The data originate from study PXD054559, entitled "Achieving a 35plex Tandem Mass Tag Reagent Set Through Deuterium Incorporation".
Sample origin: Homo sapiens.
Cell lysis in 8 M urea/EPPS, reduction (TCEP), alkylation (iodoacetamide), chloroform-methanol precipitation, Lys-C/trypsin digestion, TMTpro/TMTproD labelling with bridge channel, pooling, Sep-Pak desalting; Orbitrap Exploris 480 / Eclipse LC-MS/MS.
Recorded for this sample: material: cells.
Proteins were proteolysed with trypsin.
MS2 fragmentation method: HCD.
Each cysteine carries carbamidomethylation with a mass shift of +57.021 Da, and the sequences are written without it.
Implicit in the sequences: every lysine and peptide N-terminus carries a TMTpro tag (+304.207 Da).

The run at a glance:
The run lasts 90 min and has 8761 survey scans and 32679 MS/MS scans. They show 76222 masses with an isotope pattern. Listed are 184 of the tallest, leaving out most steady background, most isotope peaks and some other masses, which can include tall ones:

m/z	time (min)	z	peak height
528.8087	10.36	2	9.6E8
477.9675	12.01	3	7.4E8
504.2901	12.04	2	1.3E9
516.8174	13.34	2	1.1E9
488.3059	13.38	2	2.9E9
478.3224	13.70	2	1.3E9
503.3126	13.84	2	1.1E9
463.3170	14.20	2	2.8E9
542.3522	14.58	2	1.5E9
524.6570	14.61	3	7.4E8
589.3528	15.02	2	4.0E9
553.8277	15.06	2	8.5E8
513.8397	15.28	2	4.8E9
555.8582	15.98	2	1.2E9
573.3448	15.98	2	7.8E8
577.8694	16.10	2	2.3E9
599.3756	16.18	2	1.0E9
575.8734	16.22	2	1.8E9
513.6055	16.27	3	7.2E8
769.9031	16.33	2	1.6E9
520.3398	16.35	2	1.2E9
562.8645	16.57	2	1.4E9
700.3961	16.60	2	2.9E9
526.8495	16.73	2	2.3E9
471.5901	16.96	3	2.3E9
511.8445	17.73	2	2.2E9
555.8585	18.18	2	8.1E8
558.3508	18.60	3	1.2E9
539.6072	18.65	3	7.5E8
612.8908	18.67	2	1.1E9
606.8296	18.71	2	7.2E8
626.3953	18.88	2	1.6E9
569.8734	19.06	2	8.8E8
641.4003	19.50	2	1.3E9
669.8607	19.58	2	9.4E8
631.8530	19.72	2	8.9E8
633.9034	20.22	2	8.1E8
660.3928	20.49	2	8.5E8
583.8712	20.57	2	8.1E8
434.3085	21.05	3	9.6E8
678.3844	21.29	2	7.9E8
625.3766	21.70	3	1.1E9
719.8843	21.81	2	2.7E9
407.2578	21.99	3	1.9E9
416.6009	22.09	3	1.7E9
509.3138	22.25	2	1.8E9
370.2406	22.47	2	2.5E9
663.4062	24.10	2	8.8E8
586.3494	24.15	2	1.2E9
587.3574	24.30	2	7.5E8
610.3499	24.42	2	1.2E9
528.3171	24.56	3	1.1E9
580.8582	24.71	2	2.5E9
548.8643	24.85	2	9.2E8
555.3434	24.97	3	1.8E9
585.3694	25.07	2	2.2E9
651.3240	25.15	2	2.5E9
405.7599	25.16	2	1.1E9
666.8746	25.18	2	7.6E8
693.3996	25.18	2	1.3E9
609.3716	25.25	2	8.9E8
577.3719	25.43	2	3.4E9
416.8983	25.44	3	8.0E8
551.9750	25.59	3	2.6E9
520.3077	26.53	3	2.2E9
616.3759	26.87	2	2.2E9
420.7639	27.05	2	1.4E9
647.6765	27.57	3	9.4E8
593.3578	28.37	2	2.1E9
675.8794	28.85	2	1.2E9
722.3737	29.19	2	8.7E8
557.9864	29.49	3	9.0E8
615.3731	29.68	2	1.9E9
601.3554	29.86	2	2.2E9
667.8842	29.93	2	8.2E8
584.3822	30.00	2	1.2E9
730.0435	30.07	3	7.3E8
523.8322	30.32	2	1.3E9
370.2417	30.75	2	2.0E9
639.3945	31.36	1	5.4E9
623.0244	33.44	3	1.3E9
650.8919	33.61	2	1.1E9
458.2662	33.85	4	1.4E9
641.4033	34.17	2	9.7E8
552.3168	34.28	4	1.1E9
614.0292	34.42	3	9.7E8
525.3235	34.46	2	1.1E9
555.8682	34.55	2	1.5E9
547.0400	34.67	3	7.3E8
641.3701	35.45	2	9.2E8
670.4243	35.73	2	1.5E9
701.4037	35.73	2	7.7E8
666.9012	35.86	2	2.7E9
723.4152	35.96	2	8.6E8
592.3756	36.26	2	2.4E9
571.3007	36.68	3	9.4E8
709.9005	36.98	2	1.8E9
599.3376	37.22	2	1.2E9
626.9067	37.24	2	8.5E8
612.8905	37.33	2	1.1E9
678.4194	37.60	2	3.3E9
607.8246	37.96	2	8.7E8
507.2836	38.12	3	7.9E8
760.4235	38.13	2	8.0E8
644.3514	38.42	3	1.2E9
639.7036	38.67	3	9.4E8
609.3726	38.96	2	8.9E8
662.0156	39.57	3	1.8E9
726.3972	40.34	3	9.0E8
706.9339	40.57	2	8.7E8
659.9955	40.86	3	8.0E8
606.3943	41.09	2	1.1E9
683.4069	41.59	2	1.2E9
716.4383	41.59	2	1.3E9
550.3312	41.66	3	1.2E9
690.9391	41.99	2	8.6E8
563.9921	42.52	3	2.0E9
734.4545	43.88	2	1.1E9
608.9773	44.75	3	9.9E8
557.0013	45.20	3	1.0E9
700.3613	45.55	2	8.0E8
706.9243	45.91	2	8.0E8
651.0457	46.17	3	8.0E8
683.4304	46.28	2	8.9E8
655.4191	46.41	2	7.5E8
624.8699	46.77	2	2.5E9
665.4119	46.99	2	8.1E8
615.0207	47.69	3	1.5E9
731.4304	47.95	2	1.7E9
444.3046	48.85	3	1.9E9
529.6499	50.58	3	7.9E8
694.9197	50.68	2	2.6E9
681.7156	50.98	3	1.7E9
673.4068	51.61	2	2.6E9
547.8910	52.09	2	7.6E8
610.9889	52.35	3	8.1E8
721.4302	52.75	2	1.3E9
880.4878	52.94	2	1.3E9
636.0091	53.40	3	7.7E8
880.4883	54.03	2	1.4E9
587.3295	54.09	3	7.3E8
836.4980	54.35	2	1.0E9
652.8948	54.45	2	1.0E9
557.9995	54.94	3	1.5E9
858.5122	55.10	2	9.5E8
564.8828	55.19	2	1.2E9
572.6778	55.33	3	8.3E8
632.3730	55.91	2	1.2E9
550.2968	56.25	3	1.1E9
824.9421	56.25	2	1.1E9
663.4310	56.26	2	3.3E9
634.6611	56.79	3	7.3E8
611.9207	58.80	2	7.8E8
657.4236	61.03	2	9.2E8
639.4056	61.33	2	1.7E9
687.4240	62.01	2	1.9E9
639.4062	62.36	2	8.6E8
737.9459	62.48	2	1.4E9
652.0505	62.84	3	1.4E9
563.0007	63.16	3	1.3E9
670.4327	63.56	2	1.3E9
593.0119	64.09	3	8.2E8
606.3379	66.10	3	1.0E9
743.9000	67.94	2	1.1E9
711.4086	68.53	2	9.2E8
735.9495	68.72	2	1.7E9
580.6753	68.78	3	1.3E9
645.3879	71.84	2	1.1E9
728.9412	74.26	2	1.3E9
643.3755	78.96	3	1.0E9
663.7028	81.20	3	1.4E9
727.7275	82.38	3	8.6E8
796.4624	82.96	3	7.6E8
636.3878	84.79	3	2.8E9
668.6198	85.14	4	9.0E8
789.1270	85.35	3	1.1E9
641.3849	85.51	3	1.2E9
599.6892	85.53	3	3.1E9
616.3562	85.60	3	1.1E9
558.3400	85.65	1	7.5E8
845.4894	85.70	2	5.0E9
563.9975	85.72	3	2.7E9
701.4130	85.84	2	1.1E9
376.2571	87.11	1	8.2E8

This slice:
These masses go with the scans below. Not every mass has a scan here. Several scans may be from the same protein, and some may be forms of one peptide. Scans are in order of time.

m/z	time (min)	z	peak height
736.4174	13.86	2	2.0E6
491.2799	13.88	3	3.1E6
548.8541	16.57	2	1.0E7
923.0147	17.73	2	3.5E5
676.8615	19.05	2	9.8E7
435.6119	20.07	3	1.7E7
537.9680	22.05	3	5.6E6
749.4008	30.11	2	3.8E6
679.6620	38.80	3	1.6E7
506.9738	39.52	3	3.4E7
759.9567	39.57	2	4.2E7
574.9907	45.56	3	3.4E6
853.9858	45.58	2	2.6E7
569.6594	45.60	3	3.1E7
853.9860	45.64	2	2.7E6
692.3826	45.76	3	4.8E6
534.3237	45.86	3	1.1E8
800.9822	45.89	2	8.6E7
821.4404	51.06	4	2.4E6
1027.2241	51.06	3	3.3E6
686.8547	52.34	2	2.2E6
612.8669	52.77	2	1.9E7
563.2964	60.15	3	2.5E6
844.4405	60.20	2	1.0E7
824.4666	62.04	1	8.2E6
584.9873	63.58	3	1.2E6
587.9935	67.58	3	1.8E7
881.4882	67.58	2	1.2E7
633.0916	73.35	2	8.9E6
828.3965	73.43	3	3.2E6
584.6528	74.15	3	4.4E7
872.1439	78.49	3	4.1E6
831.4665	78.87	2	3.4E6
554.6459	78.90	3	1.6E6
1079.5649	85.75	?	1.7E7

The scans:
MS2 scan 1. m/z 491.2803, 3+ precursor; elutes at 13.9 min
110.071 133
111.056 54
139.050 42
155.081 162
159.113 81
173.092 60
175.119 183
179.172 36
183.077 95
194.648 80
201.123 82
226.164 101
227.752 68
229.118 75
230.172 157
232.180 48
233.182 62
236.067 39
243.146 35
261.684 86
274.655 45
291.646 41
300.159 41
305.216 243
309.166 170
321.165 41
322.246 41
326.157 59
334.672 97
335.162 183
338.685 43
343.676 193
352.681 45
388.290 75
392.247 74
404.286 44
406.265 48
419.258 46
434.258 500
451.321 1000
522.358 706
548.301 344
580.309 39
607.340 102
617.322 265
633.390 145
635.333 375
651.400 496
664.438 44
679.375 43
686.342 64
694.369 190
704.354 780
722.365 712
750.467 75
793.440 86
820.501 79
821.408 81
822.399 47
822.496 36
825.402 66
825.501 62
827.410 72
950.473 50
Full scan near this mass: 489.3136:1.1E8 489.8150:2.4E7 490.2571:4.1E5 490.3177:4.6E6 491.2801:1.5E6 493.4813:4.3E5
Ion assignments: 451.321 y1+ +K, 226.164 y1++, 522.358 y2+ +A, 261.684 y2++, 651.400 y3+ +E, 750.467 y4+ +V, 419.258 y5++ +S, 434.258 b1+ +E, 548.301 b2+ +N, 635.333 b3+ +S, 722.365 b4+ +S, 950.473 b6+ +VE, 633.390 y3-H2O+, 617.322 b3-H2O+, 704.354 b4-H2O+, 406.265 a1+, 607.340 a3+, 694.369 a4+, 201.123 internal-VE-CO, 229.118 internal-VE, 305.216 intact tag
Best candidate: ENSSVEAK
Estimated confidence: 0.99
From: Cyclin-dependent kinase 12 (CDK12, Q9NYV4)

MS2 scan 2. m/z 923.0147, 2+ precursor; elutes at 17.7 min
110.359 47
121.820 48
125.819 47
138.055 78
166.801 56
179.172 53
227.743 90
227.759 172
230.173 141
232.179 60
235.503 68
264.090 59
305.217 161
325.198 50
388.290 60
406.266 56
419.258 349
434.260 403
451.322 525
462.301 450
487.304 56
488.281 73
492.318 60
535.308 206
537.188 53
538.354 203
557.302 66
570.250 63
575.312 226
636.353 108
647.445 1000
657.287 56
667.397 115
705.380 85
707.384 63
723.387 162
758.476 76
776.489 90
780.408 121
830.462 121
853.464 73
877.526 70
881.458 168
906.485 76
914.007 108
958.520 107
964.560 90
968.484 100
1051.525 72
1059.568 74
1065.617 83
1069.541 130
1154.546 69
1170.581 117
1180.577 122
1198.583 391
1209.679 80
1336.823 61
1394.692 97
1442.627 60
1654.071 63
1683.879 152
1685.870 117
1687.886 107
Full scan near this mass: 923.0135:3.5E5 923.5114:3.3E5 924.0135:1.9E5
Ion assignments: 451.322 y1+ +K, 647.445 y3+ +PV, 776.489 y4+ +E, 877.526 y5+ +T, 964.560 y6+ +S, 1065.617 y7+ +T, 1209.679 y9+ +SG, 434.260 b1+ +E, 535.308 b2+ +T, 636.353 b3+ +T, 723.387 b4+ +S, 780.408 b5+ +G, 881.458 b6+ +T, 968.484 b7+ +S, 1069.541 b8+ +T, 1198.583 b9+ +E, 1394.692 b11+ +PV, 758.476 y4-H2O+, 705.380 b4-H2O+, 1051.525 b8-H2O+, 1180.577 b9-H2O+, 406.266 a1+, 853.464 a6+, 1170.581 a9+, 914.007 precursor-H2O++, 305.217 intact tag
Best candidate: ETTSGTSTEPVK
Estimated confidence: 0.90
From: Cyclin-dependent kinase 12 (CDK12, Q9NYV4)

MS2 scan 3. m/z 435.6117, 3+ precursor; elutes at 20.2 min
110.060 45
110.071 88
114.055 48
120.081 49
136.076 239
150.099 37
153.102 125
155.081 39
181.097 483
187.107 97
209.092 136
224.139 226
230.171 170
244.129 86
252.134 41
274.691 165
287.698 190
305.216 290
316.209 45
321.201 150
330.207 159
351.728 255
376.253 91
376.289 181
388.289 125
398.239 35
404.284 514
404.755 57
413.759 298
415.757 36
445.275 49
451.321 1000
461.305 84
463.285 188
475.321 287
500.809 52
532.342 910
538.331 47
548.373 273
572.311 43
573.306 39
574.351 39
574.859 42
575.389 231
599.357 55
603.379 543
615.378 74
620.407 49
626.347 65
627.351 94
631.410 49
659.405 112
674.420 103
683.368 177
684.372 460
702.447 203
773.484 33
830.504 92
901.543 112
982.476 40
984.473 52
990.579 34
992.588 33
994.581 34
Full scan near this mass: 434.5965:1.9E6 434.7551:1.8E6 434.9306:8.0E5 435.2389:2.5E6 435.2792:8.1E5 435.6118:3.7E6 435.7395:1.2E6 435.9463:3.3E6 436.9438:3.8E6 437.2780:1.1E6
Ion assignments: 451.321 y1+ +K, 548.373 y2+ +P, 274.691 y2++, 631.410 y3+ +T(-18.01), 316.209 y3++, 702.447 y4+ +A, 351.728 y4++, 773.484 y5+ +A, 830.504 y6+ +G, 415.757 y6++, 901.543 y7+ +A, 404.284 b1+ +V, 475.321 b2+ +A, 532.342 b3+ +G, 603.379 b4+ +A, 674.420 b5+ +A, 376.289 a1+, 575.389 a4+, 153.102 internal-T(-18.01)P-CO, 155.081 internal-AT(-18.01), 181.097 internal-T(-18.01)P, 252.134 internal-AT(-18.01)P, 305.216 intact tag
Best candidate: VAGAAT(-18.01)PK
Estimated confidence: 0.90
From: Histone H1.3 (H1-3, P16402)

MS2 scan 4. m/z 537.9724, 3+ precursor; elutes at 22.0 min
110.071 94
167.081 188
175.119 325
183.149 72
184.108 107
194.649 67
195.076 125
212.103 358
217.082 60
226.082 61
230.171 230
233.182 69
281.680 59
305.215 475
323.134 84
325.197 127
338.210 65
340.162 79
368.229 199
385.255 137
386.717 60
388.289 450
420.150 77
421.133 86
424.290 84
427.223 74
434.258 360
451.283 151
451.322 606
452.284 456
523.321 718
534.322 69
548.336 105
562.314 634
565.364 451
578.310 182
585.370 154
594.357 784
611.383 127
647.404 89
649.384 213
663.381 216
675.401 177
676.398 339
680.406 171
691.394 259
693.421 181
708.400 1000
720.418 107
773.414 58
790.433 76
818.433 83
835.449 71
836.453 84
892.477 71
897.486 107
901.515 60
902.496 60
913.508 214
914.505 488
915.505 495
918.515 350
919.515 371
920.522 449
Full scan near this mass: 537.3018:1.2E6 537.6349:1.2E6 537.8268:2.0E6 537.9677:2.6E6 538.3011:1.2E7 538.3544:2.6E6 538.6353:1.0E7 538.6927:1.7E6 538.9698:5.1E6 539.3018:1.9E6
Ion assignments: 451.322 y1+ +K, 565.364 y2+ +N, 693.421 y3+ +Q, 452.284 b1+ +F, 523.321 b2+ +A, 594.357 b3+ +A, 708.400 b4+ +N, 548.336 y2-NH3+, 676.398 y3-NH3+, 790.433 y4-NH3+, 424.290 a1+, 680.406 a4+, 340.162 internal-PNQ, 305.215 intact tag
Best candidate: FAANPNQNK
Estimated confidence: 0.90
From: ELAV-like protein 1 (ELAVL1, Q15717)

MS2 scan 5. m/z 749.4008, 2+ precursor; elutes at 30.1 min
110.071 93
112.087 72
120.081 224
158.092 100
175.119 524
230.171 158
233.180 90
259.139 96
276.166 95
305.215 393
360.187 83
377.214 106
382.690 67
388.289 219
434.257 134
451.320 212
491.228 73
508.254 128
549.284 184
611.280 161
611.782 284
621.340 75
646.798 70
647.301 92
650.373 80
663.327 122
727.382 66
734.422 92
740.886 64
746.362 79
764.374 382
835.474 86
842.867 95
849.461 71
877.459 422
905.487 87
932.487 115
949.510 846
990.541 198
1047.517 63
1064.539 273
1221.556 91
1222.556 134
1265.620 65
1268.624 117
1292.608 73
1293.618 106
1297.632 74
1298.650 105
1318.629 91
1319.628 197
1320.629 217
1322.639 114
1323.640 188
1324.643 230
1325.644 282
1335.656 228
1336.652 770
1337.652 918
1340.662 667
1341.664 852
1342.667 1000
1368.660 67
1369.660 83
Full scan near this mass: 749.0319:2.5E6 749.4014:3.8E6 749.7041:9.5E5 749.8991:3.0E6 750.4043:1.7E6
Ion assignments: 175.119 y1+ +R, 276.166 y2+ +T, 377.214 y3+ +T, 508.254 y4+ +M, 621.340 y5+ +I, 734.422 y6+ +L, 835.474 y7+ +T, 949.510 y8+ +N, 1064.539 y9+ +D, 434.257 b1+ +E, 549.284 b2+ +D, 663.327 b3+ +N, 764.374 b4+ +T, 877.459 b5+ +L, 990.541 b6+ +I, 158.092 y1-NH3+, 259.139 y2-NH3+, 360.187 y3-NH3+, 491.228 y4-NH3+, 932.487 y8-NH3+, 1047.517 y9-NH3+, 746.362 b4-H2O+, 849.461 a5+, 740.886 precursor-NH3++, 112.087 immonium R-NH3, 305.215 intact tag
Best candidate: EDNTLIMTTR
Estimated confidence: 0.99
From: BBSome complex member BBS1 (BBS1, Q8NFJ9)

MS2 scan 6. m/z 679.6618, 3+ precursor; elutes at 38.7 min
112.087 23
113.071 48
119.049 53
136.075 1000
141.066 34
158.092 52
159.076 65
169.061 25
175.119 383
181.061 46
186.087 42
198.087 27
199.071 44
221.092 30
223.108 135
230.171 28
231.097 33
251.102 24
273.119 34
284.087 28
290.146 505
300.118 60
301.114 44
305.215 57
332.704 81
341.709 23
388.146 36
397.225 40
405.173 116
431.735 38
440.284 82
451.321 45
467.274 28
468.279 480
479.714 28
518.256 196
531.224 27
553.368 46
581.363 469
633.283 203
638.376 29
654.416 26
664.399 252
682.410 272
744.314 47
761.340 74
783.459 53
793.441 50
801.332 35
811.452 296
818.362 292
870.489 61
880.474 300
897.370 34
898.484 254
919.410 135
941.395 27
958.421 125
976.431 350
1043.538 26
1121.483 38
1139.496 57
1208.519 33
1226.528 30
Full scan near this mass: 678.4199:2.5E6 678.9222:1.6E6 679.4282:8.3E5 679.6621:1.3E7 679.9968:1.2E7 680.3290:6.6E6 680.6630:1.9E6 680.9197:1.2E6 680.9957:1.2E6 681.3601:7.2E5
Ion assignments: 175.119 y1+ +R, 290.146 y2+ +D, 405.173 y3+ +D, 518.256 y4+ +I, 633.283 y5+ +D, 761.340 y6+ +Q, 818.362 y7+ +G, 919.410 y8+ +T, 976.431 y9+ +G, 1139.496 y10+ +Y, 1226.528 y11+ +S, 468.279 b1+ +Y, 581.363 b2+ +L, 682.410 b3+ +T, 811.452 b4+ +E, 898.484 b5+ +S, 158.092 y1-NH3+, 273.119 y2-NH3+, 388.146 y3-NH3+, 744.314 y6-NH3+, 801.332 y7-NH3+, 958.421 y9-H2O+, 479.714 y9-H2O++, 1121.483 y10-H2O+, 1208.519 y11-H2O+, 664.399 b3-H2O+, 793.441 b4-H2O+, 880.474 b5-H2O+, 1043.538 b6-H2O+, 440.284 a1+, 553.368 a2+, 654.416 a3+, 783.459 a4+, 870.489 a5+, 141.066 internal-GT-H2O, 159.076 internal-GT, 186.087 internal-GQ, 221.092 internal-YG, 223.108 internal-SY-CO, 231.097 internal-TE, 251.102 internal-SY, 301.114 internal-GQD, 112.087 immonium R-NH3, 136.075 immonium Y, 305.215 intact tag
Best candidate: YLTESYGTGQDIDDR
Estimated confidence: 0.99
From: Unconventional myosin-VI (MYO6, Q9UM54)

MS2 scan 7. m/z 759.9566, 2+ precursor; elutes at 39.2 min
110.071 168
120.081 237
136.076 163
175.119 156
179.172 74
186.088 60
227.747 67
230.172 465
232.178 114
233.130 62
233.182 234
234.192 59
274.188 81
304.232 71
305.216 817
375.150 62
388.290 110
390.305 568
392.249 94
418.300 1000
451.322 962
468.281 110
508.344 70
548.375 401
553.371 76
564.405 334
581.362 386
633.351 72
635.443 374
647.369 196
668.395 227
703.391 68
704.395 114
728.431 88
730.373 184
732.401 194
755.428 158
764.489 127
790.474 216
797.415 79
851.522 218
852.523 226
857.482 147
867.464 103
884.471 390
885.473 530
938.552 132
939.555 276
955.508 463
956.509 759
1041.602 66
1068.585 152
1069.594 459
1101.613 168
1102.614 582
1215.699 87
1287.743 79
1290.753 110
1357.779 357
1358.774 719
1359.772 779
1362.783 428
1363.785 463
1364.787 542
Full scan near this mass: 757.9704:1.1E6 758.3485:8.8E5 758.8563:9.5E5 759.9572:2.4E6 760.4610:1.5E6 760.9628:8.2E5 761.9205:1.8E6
Ion assignments: 451.322 y1+ +K, 564.405 y2+ +I, 635.443 y3+ +A, 764.489 y4+ +E, 851.522 y5+ +S, 938.552 y6+ +S, 1101.613 y7+ +Y, 418.300 b1+ +I, 581.362 b2+ +Y, 668.395 b3+ +S, 755.428 b4+ +S, 884.471 b5+ +E, 955.508 b6+ +A, 1068.585 b7+ +I, 390.305 a1+, 553.371 a2+, 375.150 internal-SSEA, 136.076 immonium Y, 305.216 intact tag, 852.523 y5+ M+1
Best candidate: IYSSEAIK
Estimated confidence: 0.99
From: Unconventional myosin-VI (MYO6, Q9UM54)

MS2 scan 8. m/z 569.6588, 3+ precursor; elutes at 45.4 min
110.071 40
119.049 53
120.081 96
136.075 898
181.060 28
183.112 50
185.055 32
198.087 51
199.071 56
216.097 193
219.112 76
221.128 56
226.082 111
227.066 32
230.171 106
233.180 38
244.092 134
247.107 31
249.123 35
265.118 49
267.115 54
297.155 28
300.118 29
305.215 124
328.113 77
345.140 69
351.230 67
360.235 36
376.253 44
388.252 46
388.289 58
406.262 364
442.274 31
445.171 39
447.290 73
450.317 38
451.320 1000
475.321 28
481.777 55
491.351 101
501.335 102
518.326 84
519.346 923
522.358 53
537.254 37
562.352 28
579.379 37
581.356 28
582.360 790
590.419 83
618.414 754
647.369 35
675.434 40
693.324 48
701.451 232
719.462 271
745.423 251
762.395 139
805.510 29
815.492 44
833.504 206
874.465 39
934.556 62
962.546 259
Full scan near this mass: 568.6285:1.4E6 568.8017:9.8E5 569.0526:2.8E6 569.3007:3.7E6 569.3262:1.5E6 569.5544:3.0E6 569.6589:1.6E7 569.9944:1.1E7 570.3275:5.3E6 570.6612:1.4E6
Ion assignments: 451.320 y1+ +K, 582.360 y2+ +M, 745.423 y3+ +Y, 874.465 y4+ +E, 406.262 b1+ +T, 519.346 b2+ +I, 618.414 b3+ +V, 719.462 b4+ +T, 833.504 b5+ +N, 962.546 b6+ +E, 501.335 b2-H2O+, 701.451 b4-H2O+, 815.492 b5-H2O+, 491.351 a2+, 590.419 a3+, 805.510 a5+, 934.556 a6+, 198.087 internal-TN-H2O, 216.097 internal-TN, 226.082 internal-NE-H2O, 244.092 internal-NE, 345.140 internal-TNE, 136.075 immonium Y, 305.215 intact tag
Best candidate: TIVTNEYMK
Estimated confidence: 0.99
From: Phosphatidylinositol transfer protein beta isoform (PITPNB, P48739)

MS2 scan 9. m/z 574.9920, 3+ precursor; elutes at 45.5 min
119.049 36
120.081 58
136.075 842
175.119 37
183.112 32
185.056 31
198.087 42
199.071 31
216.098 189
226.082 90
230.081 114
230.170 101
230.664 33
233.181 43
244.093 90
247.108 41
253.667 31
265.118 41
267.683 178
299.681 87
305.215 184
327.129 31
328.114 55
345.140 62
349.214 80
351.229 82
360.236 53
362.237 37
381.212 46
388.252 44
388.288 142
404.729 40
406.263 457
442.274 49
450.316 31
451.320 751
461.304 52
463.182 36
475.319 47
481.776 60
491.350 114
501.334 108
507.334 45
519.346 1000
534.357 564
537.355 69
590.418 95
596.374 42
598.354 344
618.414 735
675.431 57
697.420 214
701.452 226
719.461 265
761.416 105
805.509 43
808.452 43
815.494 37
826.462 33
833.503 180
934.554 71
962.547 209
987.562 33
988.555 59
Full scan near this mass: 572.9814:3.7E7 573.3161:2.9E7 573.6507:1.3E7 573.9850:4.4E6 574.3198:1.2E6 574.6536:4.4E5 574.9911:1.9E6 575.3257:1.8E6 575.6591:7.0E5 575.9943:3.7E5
Compared with scan 8, this peptide measures about 16.00 Da heavier. Recurring here: that scan's b1+, b2+, b3+, b4+, b5+, b6+ and y1+. Shifted by that mass: scan 8's y2+ to 598.354, y3+ to 761.416.
Ion assignments: 451.320 y1+ +K, 598.354 y2+ +M(+15.99), 299.681 y2++, 761.416 y3+ +Y, 381.212 y3++, 406.263 b1+ +T, 519.346 b2+ +I, 618.414 b3+ +V, 719.461 b4+ +T, 833.503 b5+ +N, 962.547 b6+ +E, 534.357 y2-CH4SO+, 267.683 y2-CH4SO++, 697.420 y3-CH4SO+, 349.214 y3-CH4SO++, 826.462 y4-CH4SO+, 501.334 b2-H2O+, 701.452 b4-H2O+, 815.494 b5-H2O+, 491.350 a2+, 590.418 a3+, 805.509 a5+, 934.554 a6+, 198.087 internal-TN-H2O, 216.098 internal-TN, 226.082 internal-NE-H2O, 244.093 internal-NE, 327.129 internal-TNE-H2O, 345.140 internal-TNE, 136.075 immonium Y, 305.215 intact tag
Best candidate: TIVTNEYM(+15.99)K
Estimated confidence: 0.99
From: Phosphatidylinositol transfer protein beta isoform (PITPNB, P48739)

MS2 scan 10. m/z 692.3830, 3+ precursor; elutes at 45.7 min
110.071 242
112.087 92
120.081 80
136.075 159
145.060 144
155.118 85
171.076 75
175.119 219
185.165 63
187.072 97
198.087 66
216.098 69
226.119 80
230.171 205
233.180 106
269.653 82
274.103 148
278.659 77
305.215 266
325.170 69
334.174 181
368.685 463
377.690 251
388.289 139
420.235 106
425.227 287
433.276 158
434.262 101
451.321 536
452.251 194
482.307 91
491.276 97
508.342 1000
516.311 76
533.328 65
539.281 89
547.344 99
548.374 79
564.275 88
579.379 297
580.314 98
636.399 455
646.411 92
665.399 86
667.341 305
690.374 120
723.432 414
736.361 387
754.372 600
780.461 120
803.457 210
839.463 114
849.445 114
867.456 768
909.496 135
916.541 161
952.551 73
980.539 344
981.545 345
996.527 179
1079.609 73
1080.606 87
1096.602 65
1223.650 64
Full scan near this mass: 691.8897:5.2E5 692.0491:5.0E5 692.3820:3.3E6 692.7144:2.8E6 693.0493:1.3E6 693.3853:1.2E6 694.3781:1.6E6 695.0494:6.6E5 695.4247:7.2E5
Ion assignments: 451.321 y1+ +K, 508.342 y2+ +G, 579.379 y3+ +A, 636.399 y4+ +G, 723.432 y5+ +S, 909.496 y7+ +GE, 996.527 y8+ +S, 452.251 b1+ +M(+15.99), 539.281 b2+ +S, 667.341 b3+ +Q, 754.372 b4+ +S, 867.456 b5+ +I, 980.539 b6+ +I, 1079.609 b7+ +V, 690.374 b4-CH4SO+, 736.361 b4-H2O+, 803.457 b5-CH4SO+, 849.445 b5-H2O+, 916.541 b6-CH4SO+, 839.463 a5+, 952.551 a6+, 145.060 internal-SG, 187.072 internal-GE, 198.087 internal-SQ-H2O, 216.098 internal-SQ, 274.103 internal-SGE, 305.215 intact tag, 981.545 b6+ M+1, 1080.606 b7+ M+1
Best candidate: M(+15.99)SQSIIVSGESGAGK
Estimated confidence: 0.99
From: Unconventional myosin-VI (MYO6, Q9UM54)

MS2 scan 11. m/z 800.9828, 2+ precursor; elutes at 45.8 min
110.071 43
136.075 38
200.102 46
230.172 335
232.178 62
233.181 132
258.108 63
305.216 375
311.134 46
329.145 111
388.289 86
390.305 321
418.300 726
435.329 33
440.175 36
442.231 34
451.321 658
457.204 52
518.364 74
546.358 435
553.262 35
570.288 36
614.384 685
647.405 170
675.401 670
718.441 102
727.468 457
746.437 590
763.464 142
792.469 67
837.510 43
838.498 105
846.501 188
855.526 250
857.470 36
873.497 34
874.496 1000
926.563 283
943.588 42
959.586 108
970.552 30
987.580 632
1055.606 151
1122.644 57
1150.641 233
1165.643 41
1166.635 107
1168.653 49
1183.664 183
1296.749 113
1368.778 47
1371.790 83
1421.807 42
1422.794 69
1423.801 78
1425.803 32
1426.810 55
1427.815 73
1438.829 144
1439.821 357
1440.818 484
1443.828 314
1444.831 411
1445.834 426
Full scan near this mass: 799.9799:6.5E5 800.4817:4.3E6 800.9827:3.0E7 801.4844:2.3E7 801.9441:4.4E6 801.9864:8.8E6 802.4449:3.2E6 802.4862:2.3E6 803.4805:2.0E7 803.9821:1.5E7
Ion assignments: 451.321 y1+ +K, 614.384 y2+ +Y, 727.468 y3+ +L, 855.526 y4+ +Q, 926.563 y5+ +A, 1055.606 y6+ +E, 1183.664 y7+ +Q, 418.300 b1+ +L, 546.358 b2+ +Q, 675.401 b3+ +E, 746.437 b4+ +A, 874.496 b5+ +Q, 987.580 b6+ +L, 1150.641 b7+ +Y, 837.510 y4-H2O+, 838.498 y4-NH3+, 1166.635 y7-NH3+, 857.470 b5-NH3+, 970.552 b6-NH3+, 390.305 a1+, 518.364 a2+, 647.405 a3+, 718.441 a4+, 846.501 a5+, 959.586 a6+, 1122.644 a7+, 792.469 precursor-NH3++, 200.102 internal-AQ, 258.108 internal-QE, 311.134 internal-QEA-H2O, 329.145 internal-QEA, 442.231 internal-EAQL, 457.204 internal-QEAQ, 136.075 immonium Y, 305.216 intact tag
Best candidate: LQEAQLYK
Estimated confidence: 0.99
From: Tetratricopeptide repeat protein 9C (TTC9C, Q8N5M4)

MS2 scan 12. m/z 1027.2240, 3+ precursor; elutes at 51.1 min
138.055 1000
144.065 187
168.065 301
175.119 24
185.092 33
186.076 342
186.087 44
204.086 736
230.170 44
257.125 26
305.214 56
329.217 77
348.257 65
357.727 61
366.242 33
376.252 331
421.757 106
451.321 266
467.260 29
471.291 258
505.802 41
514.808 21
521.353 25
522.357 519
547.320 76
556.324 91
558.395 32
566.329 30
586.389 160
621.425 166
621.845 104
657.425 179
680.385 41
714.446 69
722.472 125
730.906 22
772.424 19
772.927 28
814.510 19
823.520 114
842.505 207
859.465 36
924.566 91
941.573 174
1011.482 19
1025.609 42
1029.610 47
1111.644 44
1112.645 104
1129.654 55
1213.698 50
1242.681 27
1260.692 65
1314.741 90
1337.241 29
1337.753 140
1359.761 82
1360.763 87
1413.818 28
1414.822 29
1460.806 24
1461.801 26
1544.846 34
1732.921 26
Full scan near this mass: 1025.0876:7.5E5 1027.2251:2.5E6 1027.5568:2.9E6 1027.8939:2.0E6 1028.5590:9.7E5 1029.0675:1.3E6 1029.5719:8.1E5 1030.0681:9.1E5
Ion assignments: 451.321 y1+ +K, 522.357 y2+ +A, 621.425 y3+ +V, 722.472 y4+ +T, 823.520 y5+ +T, 924.566 y6+ +T, 1025.609 y7+ +T, 1112.645 y8+ +S, 1213.698 y9+ +T, 1314.741 y10+ +T, 1413.818 y11+ +V, 1544.846 y12+ +M, 772.927 y12++, 1732.921 y14+ +ST, 376.252 b1+ +A, 586.389 b3+ +PL, 657.425 b4+ +A, 714.446 b5+ +G, 842.505 b6+ +Q, 941.573 b7+ +V, 1129.654 b9+ +ST, 1260.692 b10+ +M, 1359.761 b11+ +V, 1460.806 b12+ +T, 1111.644 b9-H2O+, 1242.681 b10-H2O+, 348.257 a1+, 558.395 a3+, 814.510 a6+, 138.055 ox HexNAc fragment, 144.065 ox HexNAc fragment, 168.065 ox HexNAc-2H2O, 186.076 ox HexNAc-H2O, 204.086 ox HexNAc, 1337.241 Y0++, 186.087 internal-GQ, 257.125 internal-AGQ, 467.260 internal-PLAGQ, 566.329 internal-PLAGQV, 305.214 intact tag, 1360.763 b11+ M+1, 1414.822 y11+ M+1, 1461.801 b12+ M+1
Best candidate: APLAGQVSTMVTTSTTTTVAK, carrying O-linked sugar of composition HexNAc2 (+406.159 Da) at an undetermined site
Estimated confidence: 0.90
From: CCR4-NOT transcription complex subunit 1 (CNOT1, A5YKK6)

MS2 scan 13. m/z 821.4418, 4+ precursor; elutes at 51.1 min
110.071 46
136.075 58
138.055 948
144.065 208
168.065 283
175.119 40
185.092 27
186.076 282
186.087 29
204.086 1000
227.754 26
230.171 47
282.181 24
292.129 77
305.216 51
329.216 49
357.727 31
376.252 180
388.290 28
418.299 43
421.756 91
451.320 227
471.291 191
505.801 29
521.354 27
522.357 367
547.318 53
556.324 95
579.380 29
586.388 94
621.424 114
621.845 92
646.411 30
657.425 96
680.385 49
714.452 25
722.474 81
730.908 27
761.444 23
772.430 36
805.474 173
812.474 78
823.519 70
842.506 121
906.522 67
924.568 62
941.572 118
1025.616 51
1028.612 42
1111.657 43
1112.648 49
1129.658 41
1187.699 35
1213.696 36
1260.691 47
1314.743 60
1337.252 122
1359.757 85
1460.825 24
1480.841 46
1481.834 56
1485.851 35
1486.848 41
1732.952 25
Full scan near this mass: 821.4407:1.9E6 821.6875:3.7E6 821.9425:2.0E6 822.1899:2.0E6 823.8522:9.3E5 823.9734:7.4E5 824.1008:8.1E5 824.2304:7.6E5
Ion assignments: 451.320 y1+ +K, 522.357 y2+ +A, 621.424 y3+ +V, 722.474 y4+ +T, 823.519 y5+ +T, 924.568 y6+ +T, 1025.616 y7+ +T, 1112.648 y8+ +S, 1213.696 y9+ +T, 1314.743 y10+ +T, 376.252 b1+ +A, 586.388 b3+ +PL, 657.425 b4+ +A, 714.452 b5+ +G, 842.506 b6+ +Q, 941.572 b7+ +V, 1028.612 b8+ +S, 1129.658 b9+ +T, 1260.691 b10+ +M, 1359.757 b11+ +V, 138.055 ox HexNAc fragment, 144.065 ox HexNAc fragment, 168.065 ox HexNAc-2H2O, 186.076 ox HexNAc-H2O, 204.086 ox HexNAc, 1337.252 Y0++, 186.087 internal-GQ, 282.181 internal-PLA, 305.216 intact tag
Best candidate: APLAGQVSTMVTTSTTTTVAK with O-linked sugar of composition HexNAc3 (+609.238 Da); the site is not settled
Estimated confidence: 0.90
From: CCR4-NOT transcription complex subunit 1 (CNOT1, A5YKK6)

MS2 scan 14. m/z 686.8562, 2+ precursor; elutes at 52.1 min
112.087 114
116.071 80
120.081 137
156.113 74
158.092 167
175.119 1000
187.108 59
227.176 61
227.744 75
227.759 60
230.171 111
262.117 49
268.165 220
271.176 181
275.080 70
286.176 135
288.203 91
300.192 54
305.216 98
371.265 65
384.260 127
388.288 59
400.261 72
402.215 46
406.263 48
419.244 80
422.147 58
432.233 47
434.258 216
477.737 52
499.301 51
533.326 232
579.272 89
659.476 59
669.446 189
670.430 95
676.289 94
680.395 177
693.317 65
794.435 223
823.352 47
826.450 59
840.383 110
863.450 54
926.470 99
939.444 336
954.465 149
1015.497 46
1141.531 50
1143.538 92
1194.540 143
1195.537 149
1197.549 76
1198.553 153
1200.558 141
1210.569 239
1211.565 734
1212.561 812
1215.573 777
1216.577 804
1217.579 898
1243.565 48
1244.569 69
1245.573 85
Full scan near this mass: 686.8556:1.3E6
Ion assignments: 175.119 y1+ +R, 288.203 y2+ +L, 419.244 y3+ +M, 579.272 y4+ +C, 693.317 y5+ +N, 840.383 y6+ +F, 939.444 y7+ +V, 434.258 b1+ +E, 533.326 b2+ +V, 680.395 b3+ +F, 794.435 b4+ +N, 954.465 b5+ +C, 158.092 y1-NH3+, 271.176 y2-NH3+, 402.215 y3-NH3+, 676.289 y5-NH3+, 823.352 y6-NH3+, 406.263 a1+, 926.470 a5+, 422.147 internal-FNC, 112.087 immonium R-NH3, 120.081 immonium F, 305.216 intact tag
Best candidate: EVFNCMLR
Estimated confidence: 0.99
From: CCR4-NOT transcription complex subunit 1 (CNOT1, A5YKK6)

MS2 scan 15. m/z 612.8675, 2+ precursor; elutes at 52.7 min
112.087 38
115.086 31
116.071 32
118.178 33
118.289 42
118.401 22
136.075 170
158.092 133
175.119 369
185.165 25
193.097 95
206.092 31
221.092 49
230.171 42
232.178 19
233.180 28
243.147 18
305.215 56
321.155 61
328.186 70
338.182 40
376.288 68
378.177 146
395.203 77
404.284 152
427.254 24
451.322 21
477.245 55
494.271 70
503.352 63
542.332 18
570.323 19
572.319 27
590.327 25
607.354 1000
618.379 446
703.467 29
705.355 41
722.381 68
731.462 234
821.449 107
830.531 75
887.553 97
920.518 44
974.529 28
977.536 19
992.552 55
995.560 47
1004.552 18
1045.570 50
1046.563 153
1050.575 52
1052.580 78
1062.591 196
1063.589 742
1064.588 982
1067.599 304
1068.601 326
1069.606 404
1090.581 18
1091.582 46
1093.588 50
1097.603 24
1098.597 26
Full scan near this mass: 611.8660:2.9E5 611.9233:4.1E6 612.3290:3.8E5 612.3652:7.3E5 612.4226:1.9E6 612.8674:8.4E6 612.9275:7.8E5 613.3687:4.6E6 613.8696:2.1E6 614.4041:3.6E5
Ion assignments: 175.119 y1+ +R, 338.182 y2+ +Y, 395.203 y3+ +G, 494.271 y4+ +V, 607.354 y5+ +L, 722.381 y6+ +D, 821.449 y7+ +V, 404.284 b1+ +V, 503.352 b2+ +V, 618.379 b3+ +D, 731.462 b4+ +L, 830.531 b5+ +V, 887.553 b6+ +G, 158.092 y1-NH3+, 321.155 y2-NH3+, 378.177 y3-NH3+, 477.245 y4-NH3+, 590.327 y5-NH3+, 705.355 y6-NH3+, 376.288 a1+, 703.467 a4+, 193.097 internal-GY-CO, 221.092 internal-GY, 328.186 internal-VDL, 427.254 internal-VDLV, 112.087 immonium R-NH3, 136.075 immonium Y, 305.215 intact tag
Best candidate: VVDLVGYR
Estimated confidence: 0.99
From: E3 ubiquitin-protein ligase TRIM56 (TRIM56, Q9BRZ2)

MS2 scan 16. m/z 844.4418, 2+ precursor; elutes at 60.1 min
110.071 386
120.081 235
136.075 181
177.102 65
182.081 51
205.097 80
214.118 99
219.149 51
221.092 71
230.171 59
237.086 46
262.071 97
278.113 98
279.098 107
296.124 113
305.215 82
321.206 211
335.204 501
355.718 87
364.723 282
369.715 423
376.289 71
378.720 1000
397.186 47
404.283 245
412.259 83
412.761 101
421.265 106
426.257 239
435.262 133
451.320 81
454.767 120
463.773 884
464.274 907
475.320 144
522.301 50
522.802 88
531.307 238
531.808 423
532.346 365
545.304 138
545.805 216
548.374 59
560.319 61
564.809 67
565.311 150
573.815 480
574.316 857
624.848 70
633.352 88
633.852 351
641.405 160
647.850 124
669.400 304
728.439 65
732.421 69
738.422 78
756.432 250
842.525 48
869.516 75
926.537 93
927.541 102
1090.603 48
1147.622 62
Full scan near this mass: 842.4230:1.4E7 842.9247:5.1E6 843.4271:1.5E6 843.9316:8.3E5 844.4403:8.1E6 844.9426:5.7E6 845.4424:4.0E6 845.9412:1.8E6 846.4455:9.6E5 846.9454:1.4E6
Ion assignments: 182.081 y1+ +Y, 296.124 y2+ +N, 404.283 b1+ +V, 475.320 b2+ +A, 532.346 b3+ +G, 669.400 b4+ +H, 756.432 b5+ +S, 869.516 b6+ +L, 435.262 b6++, 926.537 b7+ +G, 463.773 b7++, 545.304 b8++ +Y, 573.815 b9++ +G, 278.113 y2-H2O+, 279.098 y2-NH3+, 738.422 b5-H2O+, 426.257 b6-H2O++, 454.767 b7-H2O++, 564.809 b9-H2O++, 376.289 a1+, 641.405 a4+, 728.439 a5+, 110.071 immonium H, 120.081 immonium F, 136.075 immonium Y, 305.215 intact tag, 464.274 b7++ M+1, 927.541 b7+ M+1
Best candidate: VAGHSLGYGFVNY
Estimated confidence: 0.99
From: ELAV-like protein 1 (ELAVL1, Q15717)

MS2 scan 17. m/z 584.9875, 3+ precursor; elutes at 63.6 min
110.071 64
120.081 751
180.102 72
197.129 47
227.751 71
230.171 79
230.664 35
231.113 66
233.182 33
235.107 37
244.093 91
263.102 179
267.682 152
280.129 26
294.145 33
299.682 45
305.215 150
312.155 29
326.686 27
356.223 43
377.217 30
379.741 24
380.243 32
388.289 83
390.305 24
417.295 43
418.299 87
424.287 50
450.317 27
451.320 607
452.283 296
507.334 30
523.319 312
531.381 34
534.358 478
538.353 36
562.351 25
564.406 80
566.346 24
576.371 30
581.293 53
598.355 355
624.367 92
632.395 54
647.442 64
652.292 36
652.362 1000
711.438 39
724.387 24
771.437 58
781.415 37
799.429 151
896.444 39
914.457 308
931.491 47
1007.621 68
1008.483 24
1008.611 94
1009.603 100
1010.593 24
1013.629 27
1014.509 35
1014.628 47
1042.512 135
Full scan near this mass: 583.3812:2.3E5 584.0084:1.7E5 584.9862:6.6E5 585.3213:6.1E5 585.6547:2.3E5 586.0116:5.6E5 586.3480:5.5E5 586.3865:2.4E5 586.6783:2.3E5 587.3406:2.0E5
Ion assignments: 451.320 y1+ +K, 598.355 y2+ +M(+15.99), 299.682 y2++, 711.438 y3+ +I, 356.223 y3++, 452.283 b1+ +F, 523.319 b2+ +A, 652.362 b3+ +E, 799.429 b4+ +F, 914.457 b5+ +D, 1042.512 b6+ +Q, 534.358 y2-CH4SO+, 267.682 y2-CH4SO++, 647.442 y3-CH4SO+, 781.415 b4-H2O+, 896.444 b5-H2O+, 424.287 a1+, 624.367 a3+, 771.437 a4+, 235.107 internal-FD-CO, 244.093 internal-DQ, 263.102 internal-FD, 120.081 immonium F, 305.215 intact tag
Best candidate: FAEFDQIM(+15.99)K
Estimated confidence: 0.99
From: Unconventional myosin-VI (MYO6, Q9UM54)

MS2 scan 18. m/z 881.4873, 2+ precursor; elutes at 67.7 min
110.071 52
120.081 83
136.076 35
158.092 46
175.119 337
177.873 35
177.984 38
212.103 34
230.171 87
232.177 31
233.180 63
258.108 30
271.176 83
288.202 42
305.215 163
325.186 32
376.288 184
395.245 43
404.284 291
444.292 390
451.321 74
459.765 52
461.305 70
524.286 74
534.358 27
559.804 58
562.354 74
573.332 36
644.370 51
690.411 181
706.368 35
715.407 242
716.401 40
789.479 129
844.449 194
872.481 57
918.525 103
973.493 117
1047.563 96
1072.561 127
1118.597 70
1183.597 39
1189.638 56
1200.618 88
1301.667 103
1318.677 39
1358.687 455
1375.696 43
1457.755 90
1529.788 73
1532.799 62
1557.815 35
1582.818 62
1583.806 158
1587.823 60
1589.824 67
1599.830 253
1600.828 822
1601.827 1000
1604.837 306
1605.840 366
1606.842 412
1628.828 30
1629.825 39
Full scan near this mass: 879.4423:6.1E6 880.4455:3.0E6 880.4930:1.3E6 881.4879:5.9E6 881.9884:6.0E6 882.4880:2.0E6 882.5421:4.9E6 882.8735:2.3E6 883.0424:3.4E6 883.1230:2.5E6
Ion assignments: 175.119 y1+ +R, 288.202 y2+ +L, 444.292 y4+ +GV, 573.332 y5+ +E, 644.370 y6+ +A, 715.407 y7+ +A, 844.449 y8+ +E, 973.493 y9+ +E, 1072.561 y10+ +V, 1200.618 y11+ +Q, 1301.667 y12+ +T, 1358.687 y13+ +G, 404.284 b1+ +V, 461.305 b2+ +G, 562.354 b3+ +T, 690.411 b4+ +Q, 789.479 b5+ +V, 918.525 b6+ +E, 1047.563 b7+ +E, 1118.597 b8+ +A, 1189.638 b9+ +A, 1318.677 b10+ +E, 1375.696 b11+ +G, 158.092 y1-NH3+, 271.176 y2-NH3+, 1183.597 y11-NH3+, 1457.755 b12-NH3+, 376.288 a1+, 534.358 a3+, 872.481 precursor-H2O++, 258.108 internal-AEG, 305.215 intact tag
Best candidate: VGTQVEEAAEGVLR
Estimated confidence: 0.99
From: E3 ubiquitin-protein ligase TRIM56 (TRIM56, Q9BRZ2)

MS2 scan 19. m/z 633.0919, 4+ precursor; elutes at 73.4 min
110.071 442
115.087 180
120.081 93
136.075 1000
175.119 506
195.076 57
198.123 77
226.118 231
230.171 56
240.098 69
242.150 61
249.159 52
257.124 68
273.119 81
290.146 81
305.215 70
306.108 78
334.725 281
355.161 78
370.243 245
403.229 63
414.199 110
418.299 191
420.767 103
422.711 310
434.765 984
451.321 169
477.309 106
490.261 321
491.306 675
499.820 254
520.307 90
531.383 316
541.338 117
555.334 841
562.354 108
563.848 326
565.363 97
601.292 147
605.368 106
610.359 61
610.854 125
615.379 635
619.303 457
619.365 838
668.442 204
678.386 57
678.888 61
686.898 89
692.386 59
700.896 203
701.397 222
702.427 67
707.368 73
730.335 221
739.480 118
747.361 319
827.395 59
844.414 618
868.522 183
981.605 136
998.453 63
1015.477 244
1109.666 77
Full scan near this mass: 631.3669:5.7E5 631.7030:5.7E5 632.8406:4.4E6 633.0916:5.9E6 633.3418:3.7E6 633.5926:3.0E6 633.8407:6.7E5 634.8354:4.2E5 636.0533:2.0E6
Ion assignments: 175.119 y1+ +R, 290.146 y2+ +D, 403.229 y3+ +L, 490.261 y4+ +S, 619.303 y5+ +E, 747.361 y6+ +Q, 844.414 y7+ +P, 422.711 y7++, 1015.477 y9+ +GN, 418.299 b1+ +I, 531.383 b2+ +L, 668.442 b3+ +H, 334.725 b3++, 739.480 b4+ +A, 370.243 b4++, 868.522 b5+ +E, 434.765 b5++, 981.605 b6+ +L, 491.306 b6++, 1109.666 b7+ +Q, 555.334 b7++, 619.365 b8++ +Q, 700.896 b9++ +Y, 273.119 y2-NH3+, 601.292 y5-H2O+, 730.335 y6-NH3+, 827.395 y7-NH3+, 414.199 y7-NH3++, 998.453 y9-NH3+, 610.359 b8-H2O++, 610.854 b8-NH3++, 692.386 b9-NH3++, 198.123 internal-PQ-CO, 226.118 internal-PQ, 242.150 internal-LQ, 257.124 internal-QQ, 355.161 internal-PQE, 110.071 immonium H, 136.075 immonium Y, 305.215 intact tag, 701.397 b9++ M+1
Best candidate: ILHAELQQYLGNPQESLDR as its M+1 isotope
Estimated confidence: 0.99
From: Trafficking protein particle complex subunit 12 (TRAPPC12, Q8WVT3)

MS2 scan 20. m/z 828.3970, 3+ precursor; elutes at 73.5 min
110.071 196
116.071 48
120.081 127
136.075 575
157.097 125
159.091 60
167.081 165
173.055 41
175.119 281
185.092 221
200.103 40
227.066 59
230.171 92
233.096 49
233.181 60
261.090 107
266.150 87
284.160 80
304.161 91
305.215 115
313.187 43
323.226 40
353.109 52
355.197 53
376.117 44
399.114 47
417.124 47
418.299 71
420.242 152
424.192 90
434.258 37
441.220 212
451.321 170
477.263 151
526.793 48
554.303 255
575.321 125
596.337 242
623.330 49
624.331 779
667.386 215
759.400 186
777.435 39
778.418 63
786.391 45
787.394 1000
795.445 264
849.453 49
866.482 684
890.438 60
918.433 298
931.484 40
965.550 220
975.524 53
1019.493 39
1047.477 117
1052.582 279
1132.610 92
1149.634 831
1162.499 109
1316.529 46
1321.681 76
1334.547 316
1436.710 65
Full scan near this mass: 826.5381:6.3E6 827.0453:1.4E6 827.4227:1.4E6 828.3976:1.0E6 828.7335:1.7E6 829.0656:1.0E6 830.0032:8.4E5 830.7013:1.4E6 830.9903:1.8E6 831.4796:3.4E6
Ion assignments: 175.119 y1+ +R, 304.161 y2+ +E, 441.220 y3+ +H, 554.303 y4+ +L, 667.386 y5+ +L, 795.445 y6+ +Q, 866.482 y7+ +A, 965.550 y8+ +V, 1052.582 y9+ +S, 526.793 y9++, 1149.634 y10+ +P, 575.321 y10++, 1321.681 y12+ +GD, 1436.710 y13+ +D, 420.242 b1+ +D, 477.263 b2+ +G, 624.331 b3+ +F, 787.394 b4+ +Y, 918.433 b5+ +M, 1047.477 b6+ +E, 1162.499 b7+ +D, 1334.547 b9+ +GD, 424.192 y3-NH3+, 777.435 y6-H2O+, 778.418 y6-NH3+, 849.453 y7-NH3+, 1132.610 y10-NH3+, 1316.529 b9-H2O+, 596.337 a3+, 759.400 a4+, 890.438 a5+, 157.097 internal-PS-CO, 167.081 internal-PS-H2O, 173.055 internal-DG, 185.092 internal-PS, 200.103 internal-AQ, 233.096 internal-ME-CO, 261.090 internal-ME, 266.150 internal-PSV-H2O, 284.160 internal-PSV, 313.187 internal-AQL, 355.197 internal-PSVA, 376.117 internal-MED, 417.124 internal-EDGD, 110.071 immonium H, 120.081 immonium F, 136.075 immonium Y, 305.215 intact tag
Best candidate: DGFYMEDGDPSVAQLLHER
Estimated confidence: 0.99
From: Chromodomain-helicase-DNA-binding protein 7 (CHD7, Q9P2D1)

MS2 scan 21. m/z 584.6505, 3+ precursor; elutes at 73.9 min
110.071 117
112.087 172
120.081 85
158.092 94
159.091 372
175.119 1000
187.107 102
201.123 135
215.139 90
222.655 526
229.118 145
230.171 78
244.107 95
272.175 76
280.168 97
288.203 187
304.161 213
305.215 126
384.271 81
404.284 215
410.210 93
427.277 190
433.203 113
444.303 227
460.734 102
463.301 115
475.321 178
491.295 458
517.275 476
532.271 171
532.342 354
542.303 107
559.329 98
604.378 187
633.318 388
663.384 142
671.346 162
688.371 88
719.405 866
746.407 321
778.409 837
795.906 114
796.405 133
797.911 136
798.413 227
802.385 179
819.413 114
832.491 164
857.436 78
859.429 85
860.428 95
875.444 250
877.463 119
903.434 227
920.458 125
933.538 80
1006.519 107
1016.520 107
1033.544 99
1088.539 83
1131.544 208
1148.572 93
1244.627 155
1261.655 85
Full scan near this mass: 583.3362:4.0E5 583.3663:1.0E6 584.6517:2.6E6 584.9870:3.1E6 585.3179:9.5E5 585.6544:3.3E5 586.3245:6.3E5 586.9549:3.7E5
Ion assignments: 175.119 y1+ +R, 444.303 y3+ +IR, 222.655 y3++, 559.329 y4+ +D, 280.168 y4++, 688.371 y5+ +E, 819.413 y6+ +M, 410.210 y6++, 920.458 y7+ +T, 460.734 y7++, 1033.544 y8+ +L, 517.275 y8++, 1148.572 y9+ +D, 1261.655 y10+ +I, 491.295 b1+ +W, 604.378 b2+ +I, 719.405 b3+ +D, 832.491 b4+ +L, 933.538 b5+ +T, 158.092 y1-NH3+, 427.277 y3-NH3+, 542.303 y4-NH3+, 671.346 y5-NH3+, 802.385 y6-NH3+, 903.434 y7-NH3+, 1016.520 y8-NH3+, 1131.544 y9-NH3+, 1244.627 y10-NH3+, 463.301 a1+, 201.123 internal-ID-CO, 215.139 internal-LT, 229.118 internal-ID, 112.087 immonium R-NH3, 159.091 immonium W, 305.215 intact tag
Best candidate: WIDLTMEDIRR
Estimated confidence: 0.99
From: Phosphatidylinositol transfer protein beta isoform (PITPNB, P48739)

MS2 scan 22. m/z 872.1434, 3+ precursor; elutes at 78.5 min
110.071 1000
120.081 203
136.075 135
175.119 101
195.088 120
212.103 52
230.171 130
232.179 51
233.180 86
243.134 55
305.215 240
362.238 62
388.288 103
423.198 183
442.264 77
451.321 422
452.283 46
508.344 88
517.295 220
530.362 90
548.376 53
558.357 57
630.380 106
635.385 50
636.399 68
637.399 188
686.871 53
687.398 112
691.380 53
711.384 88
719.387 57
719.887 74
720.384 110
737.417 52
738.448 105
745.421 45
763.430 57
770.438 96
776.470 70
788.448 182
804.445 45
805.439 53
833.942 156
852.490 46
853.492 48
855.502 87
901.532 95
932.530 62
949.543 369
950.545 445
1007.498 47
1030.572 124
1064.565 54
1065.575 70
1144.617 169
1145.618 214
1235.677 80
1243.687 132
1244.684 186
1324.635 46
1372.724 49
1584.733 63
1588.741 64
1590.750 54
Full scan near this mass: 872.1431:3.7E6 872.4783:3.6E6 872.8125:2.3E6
Ion assignments: 451.321 y1+ +K, 637.399 y2+ +W, 738.448 y3+ +T, 852.490 y4+ +N, 949.543 y5+ +P, 1064.565 y6+ +D, 517.295 b2+ +PD, 630.380 b3+ +L, 687.398 b4+ +G, 788.448 b5+ +T, 901.532 b6+ +L, 1030.572 b7+ +E, 1144.617 b8+ +N, 1243.687 b9+ +V, 719.387 b11++ +HG, 770.438 b5-H2O+, 195.088 internal-HG, 212.103 internal-PN, 243.134 internal-LE, 423.198 internal-HGLD, 110.071 immonium H, 305.215 intact tag, 719.887 b11++ M+1, 720.384 b11++ M+2, 853.492 y4+ M+1, 1065.575 y6+ M+1, 1145.618 b8+ M+1, 1244.684 b9+ M+1
Best candidate: PDLGTLENVHGLDPNTWK
Estimated confidence: 0.99
From: Phosphatidylinositol transfer protein beta isoform (PITPNB, P48739)

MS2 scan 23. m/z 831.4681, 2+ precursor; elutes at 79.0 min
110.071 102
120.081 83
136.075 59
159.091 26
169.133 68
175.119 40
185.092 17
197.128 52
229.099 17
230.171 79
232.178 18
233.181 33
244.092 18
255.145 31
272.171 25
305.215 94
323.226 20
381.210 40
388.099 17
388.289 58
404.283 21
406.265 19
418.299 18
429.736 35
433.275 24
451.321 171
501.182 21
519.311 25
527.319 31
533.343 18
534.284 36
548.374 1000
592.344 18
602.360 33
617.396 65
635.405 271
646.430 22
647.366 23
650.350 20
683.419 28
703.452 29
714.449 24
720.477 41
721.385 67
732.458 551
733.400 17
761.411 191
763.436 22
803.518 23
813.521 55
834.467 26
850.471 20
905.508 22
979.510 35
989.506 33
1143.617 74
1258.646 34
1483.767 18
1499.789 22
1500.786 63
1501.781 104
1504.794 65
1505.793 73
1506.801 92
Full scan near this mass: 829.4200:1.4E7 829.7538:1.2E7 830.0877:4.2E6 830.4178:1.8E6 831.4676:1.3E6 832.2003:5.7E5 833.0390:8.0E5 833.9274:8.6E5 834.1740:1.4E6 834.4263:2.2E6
Ion assignments: 175.119 y1+ +R, 272.171 y2+ +P, 683.419 y6+, 1143.617 y10+, 1258.646 y11+ +D, 404.283 b1+ +V, 519.311 b2+ +D, 650.350 b3+ +M, 763.436 b4+ +L, 850.471 b5+ +S, 979.510 b6+ +E, 255.145 y2-NH3+, 305.215 intact tag
Best candidate: VDMLSEINIAPR
Estimated confidence: 0.90
From: CCR4-NOT transcription complex subunit 1 (CNOT1, A5YKK6)

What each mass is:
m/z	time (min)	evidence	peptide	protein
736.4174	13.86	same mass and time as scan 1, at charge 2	ENSSVEAK	CDK12
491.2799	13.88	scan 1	ENSSVEAK	CDK12
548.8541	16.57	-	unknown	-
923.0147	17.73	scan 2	ETTSGTSTEPVK	CDK12
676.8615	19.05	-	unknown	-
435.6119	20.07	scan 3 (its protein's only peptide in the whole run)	VAGAAT(-18.01)PK	H1-3 (rests on one peptide)
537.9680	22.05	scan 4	FAANPNQNK	ELAVL1
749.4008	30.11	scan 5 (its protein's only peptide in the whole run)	EDNTLIMTTR	BBS1 (rests on one peptide)
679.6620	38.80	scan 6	YLTESYGTGQDIDDR	MYO6
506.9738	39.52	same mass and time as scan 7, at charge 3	IYSSEAIK	MYO6
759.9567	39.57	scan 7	IYSSEAIK	MYO6
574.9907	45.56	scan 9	TIVTNEYM(+15.99)K	PITPNB
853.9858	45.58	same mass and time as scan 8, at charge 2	TIVTNEYMK	PITPNB
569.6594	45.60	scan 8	TIVTNEYMK	PITPNB
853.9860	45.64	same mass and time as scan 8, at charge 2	TIVTNEYMK	PITPNB
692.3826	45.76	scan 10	M(+15.99)SQSIIVSGESGAGK	MYO6
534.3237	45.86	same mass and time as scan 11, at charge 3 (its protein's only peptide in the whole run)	LQEAQLYK	TTC9C (rests on one peptide)
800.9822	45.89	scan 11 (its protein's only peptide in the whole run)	LQEAQLYK	TTC9C (rests on one peptide)
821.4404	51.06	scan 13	APLAGQVSTMVTTSTTTTVAK plus O-linked sugar of composition HexNAc3 (+609.238 Da), site not determined	CNOT1
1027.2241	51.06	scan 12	APLAGQVSTMVTTSTTTTVAK and O-linked sugar of composition HexNAc2 (+406.159 Da), position not fixed by the fragments	CNOT1
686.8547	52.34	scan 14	EVFNCMLR	CNOT1
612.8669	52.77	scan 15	VVDLVGYR	TRIM56
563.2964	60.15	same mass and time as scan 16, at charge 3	VAGHSLGYGFVNY	ELAVL1
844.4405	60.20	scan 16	VAGHSLGYGFVNY	ELAVL1
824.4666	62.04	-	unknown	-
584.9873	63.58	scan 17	FAEFDQIM(+15.99)K	MYO6
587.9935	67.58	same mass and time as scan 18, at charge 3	VGTQVEEAAEGVLR	TRIM56
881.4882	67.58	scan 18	VGTQVEEAAEGVLR	TRIM56
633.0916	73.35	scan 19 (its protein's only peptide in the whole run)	ILHAELQQYLGNPQESLDR as its M+1 isotope	TRAPPC12 (rests on one peptide)
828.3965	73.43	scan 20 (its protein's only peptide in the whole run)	DGFYMEDGDPSVAQLLHER	CHD7 (rests on one peptide)
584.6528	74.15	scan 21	WIDLTMEDIRR	PITPNB
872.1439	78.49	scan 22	PDLGTLENVHGLDPNTWK	PITPNB
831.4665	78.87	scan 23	VDMLSEINIAPR	CNOT1
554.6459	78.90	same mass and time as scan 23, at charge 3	VDMLSEINIAPR	CNOT1
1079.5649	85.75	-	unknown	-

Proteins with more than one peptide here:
- Scans 1 and 2: 2 peptides of Cyclin-dependent kinase 12 (CDK12, Q9NYV4). These scans cover residues 431-438 and 1069-1080 of its 1490 residues.
- Scans 4 and 16: 2 peptides of ELAV-like protein 1 (ELAVL1, Q15717). These scans cover residues 56-68 and 183-191 of its 326 residues.
- Scans 6, 7, 10 and 17: 4 peptides of Unconventional myosin-VI (MYO6, Q9UM54). These scans cover residues 106-113, 143-157, 167-181 and 763-771 of its 1294 residues.
- Scans 8, 9, 21 and 22: 3 peptides of Phosphatidylinositol transfer protein beta isoform (PITPNB, P48739). These scans cover residues 96-104, 117-134 and 235-245 of its 271 residues.
- Scans 12, 13, 14 and 23: 3 peptides of CCR4-NOT transcription complex subunit 1 (CNOT1, A5YKK6). These scans cover residues 886-893, 1030-1050 and 2152-2163 of its 2376 residues.
- Scans 15 and 18: 2 peptides of E3 ubiquitin-protein ligase TRIM56 (TRIM56, Q9BRZ2). These scans cover residues 146-153 and 251-264 of its 755 residues.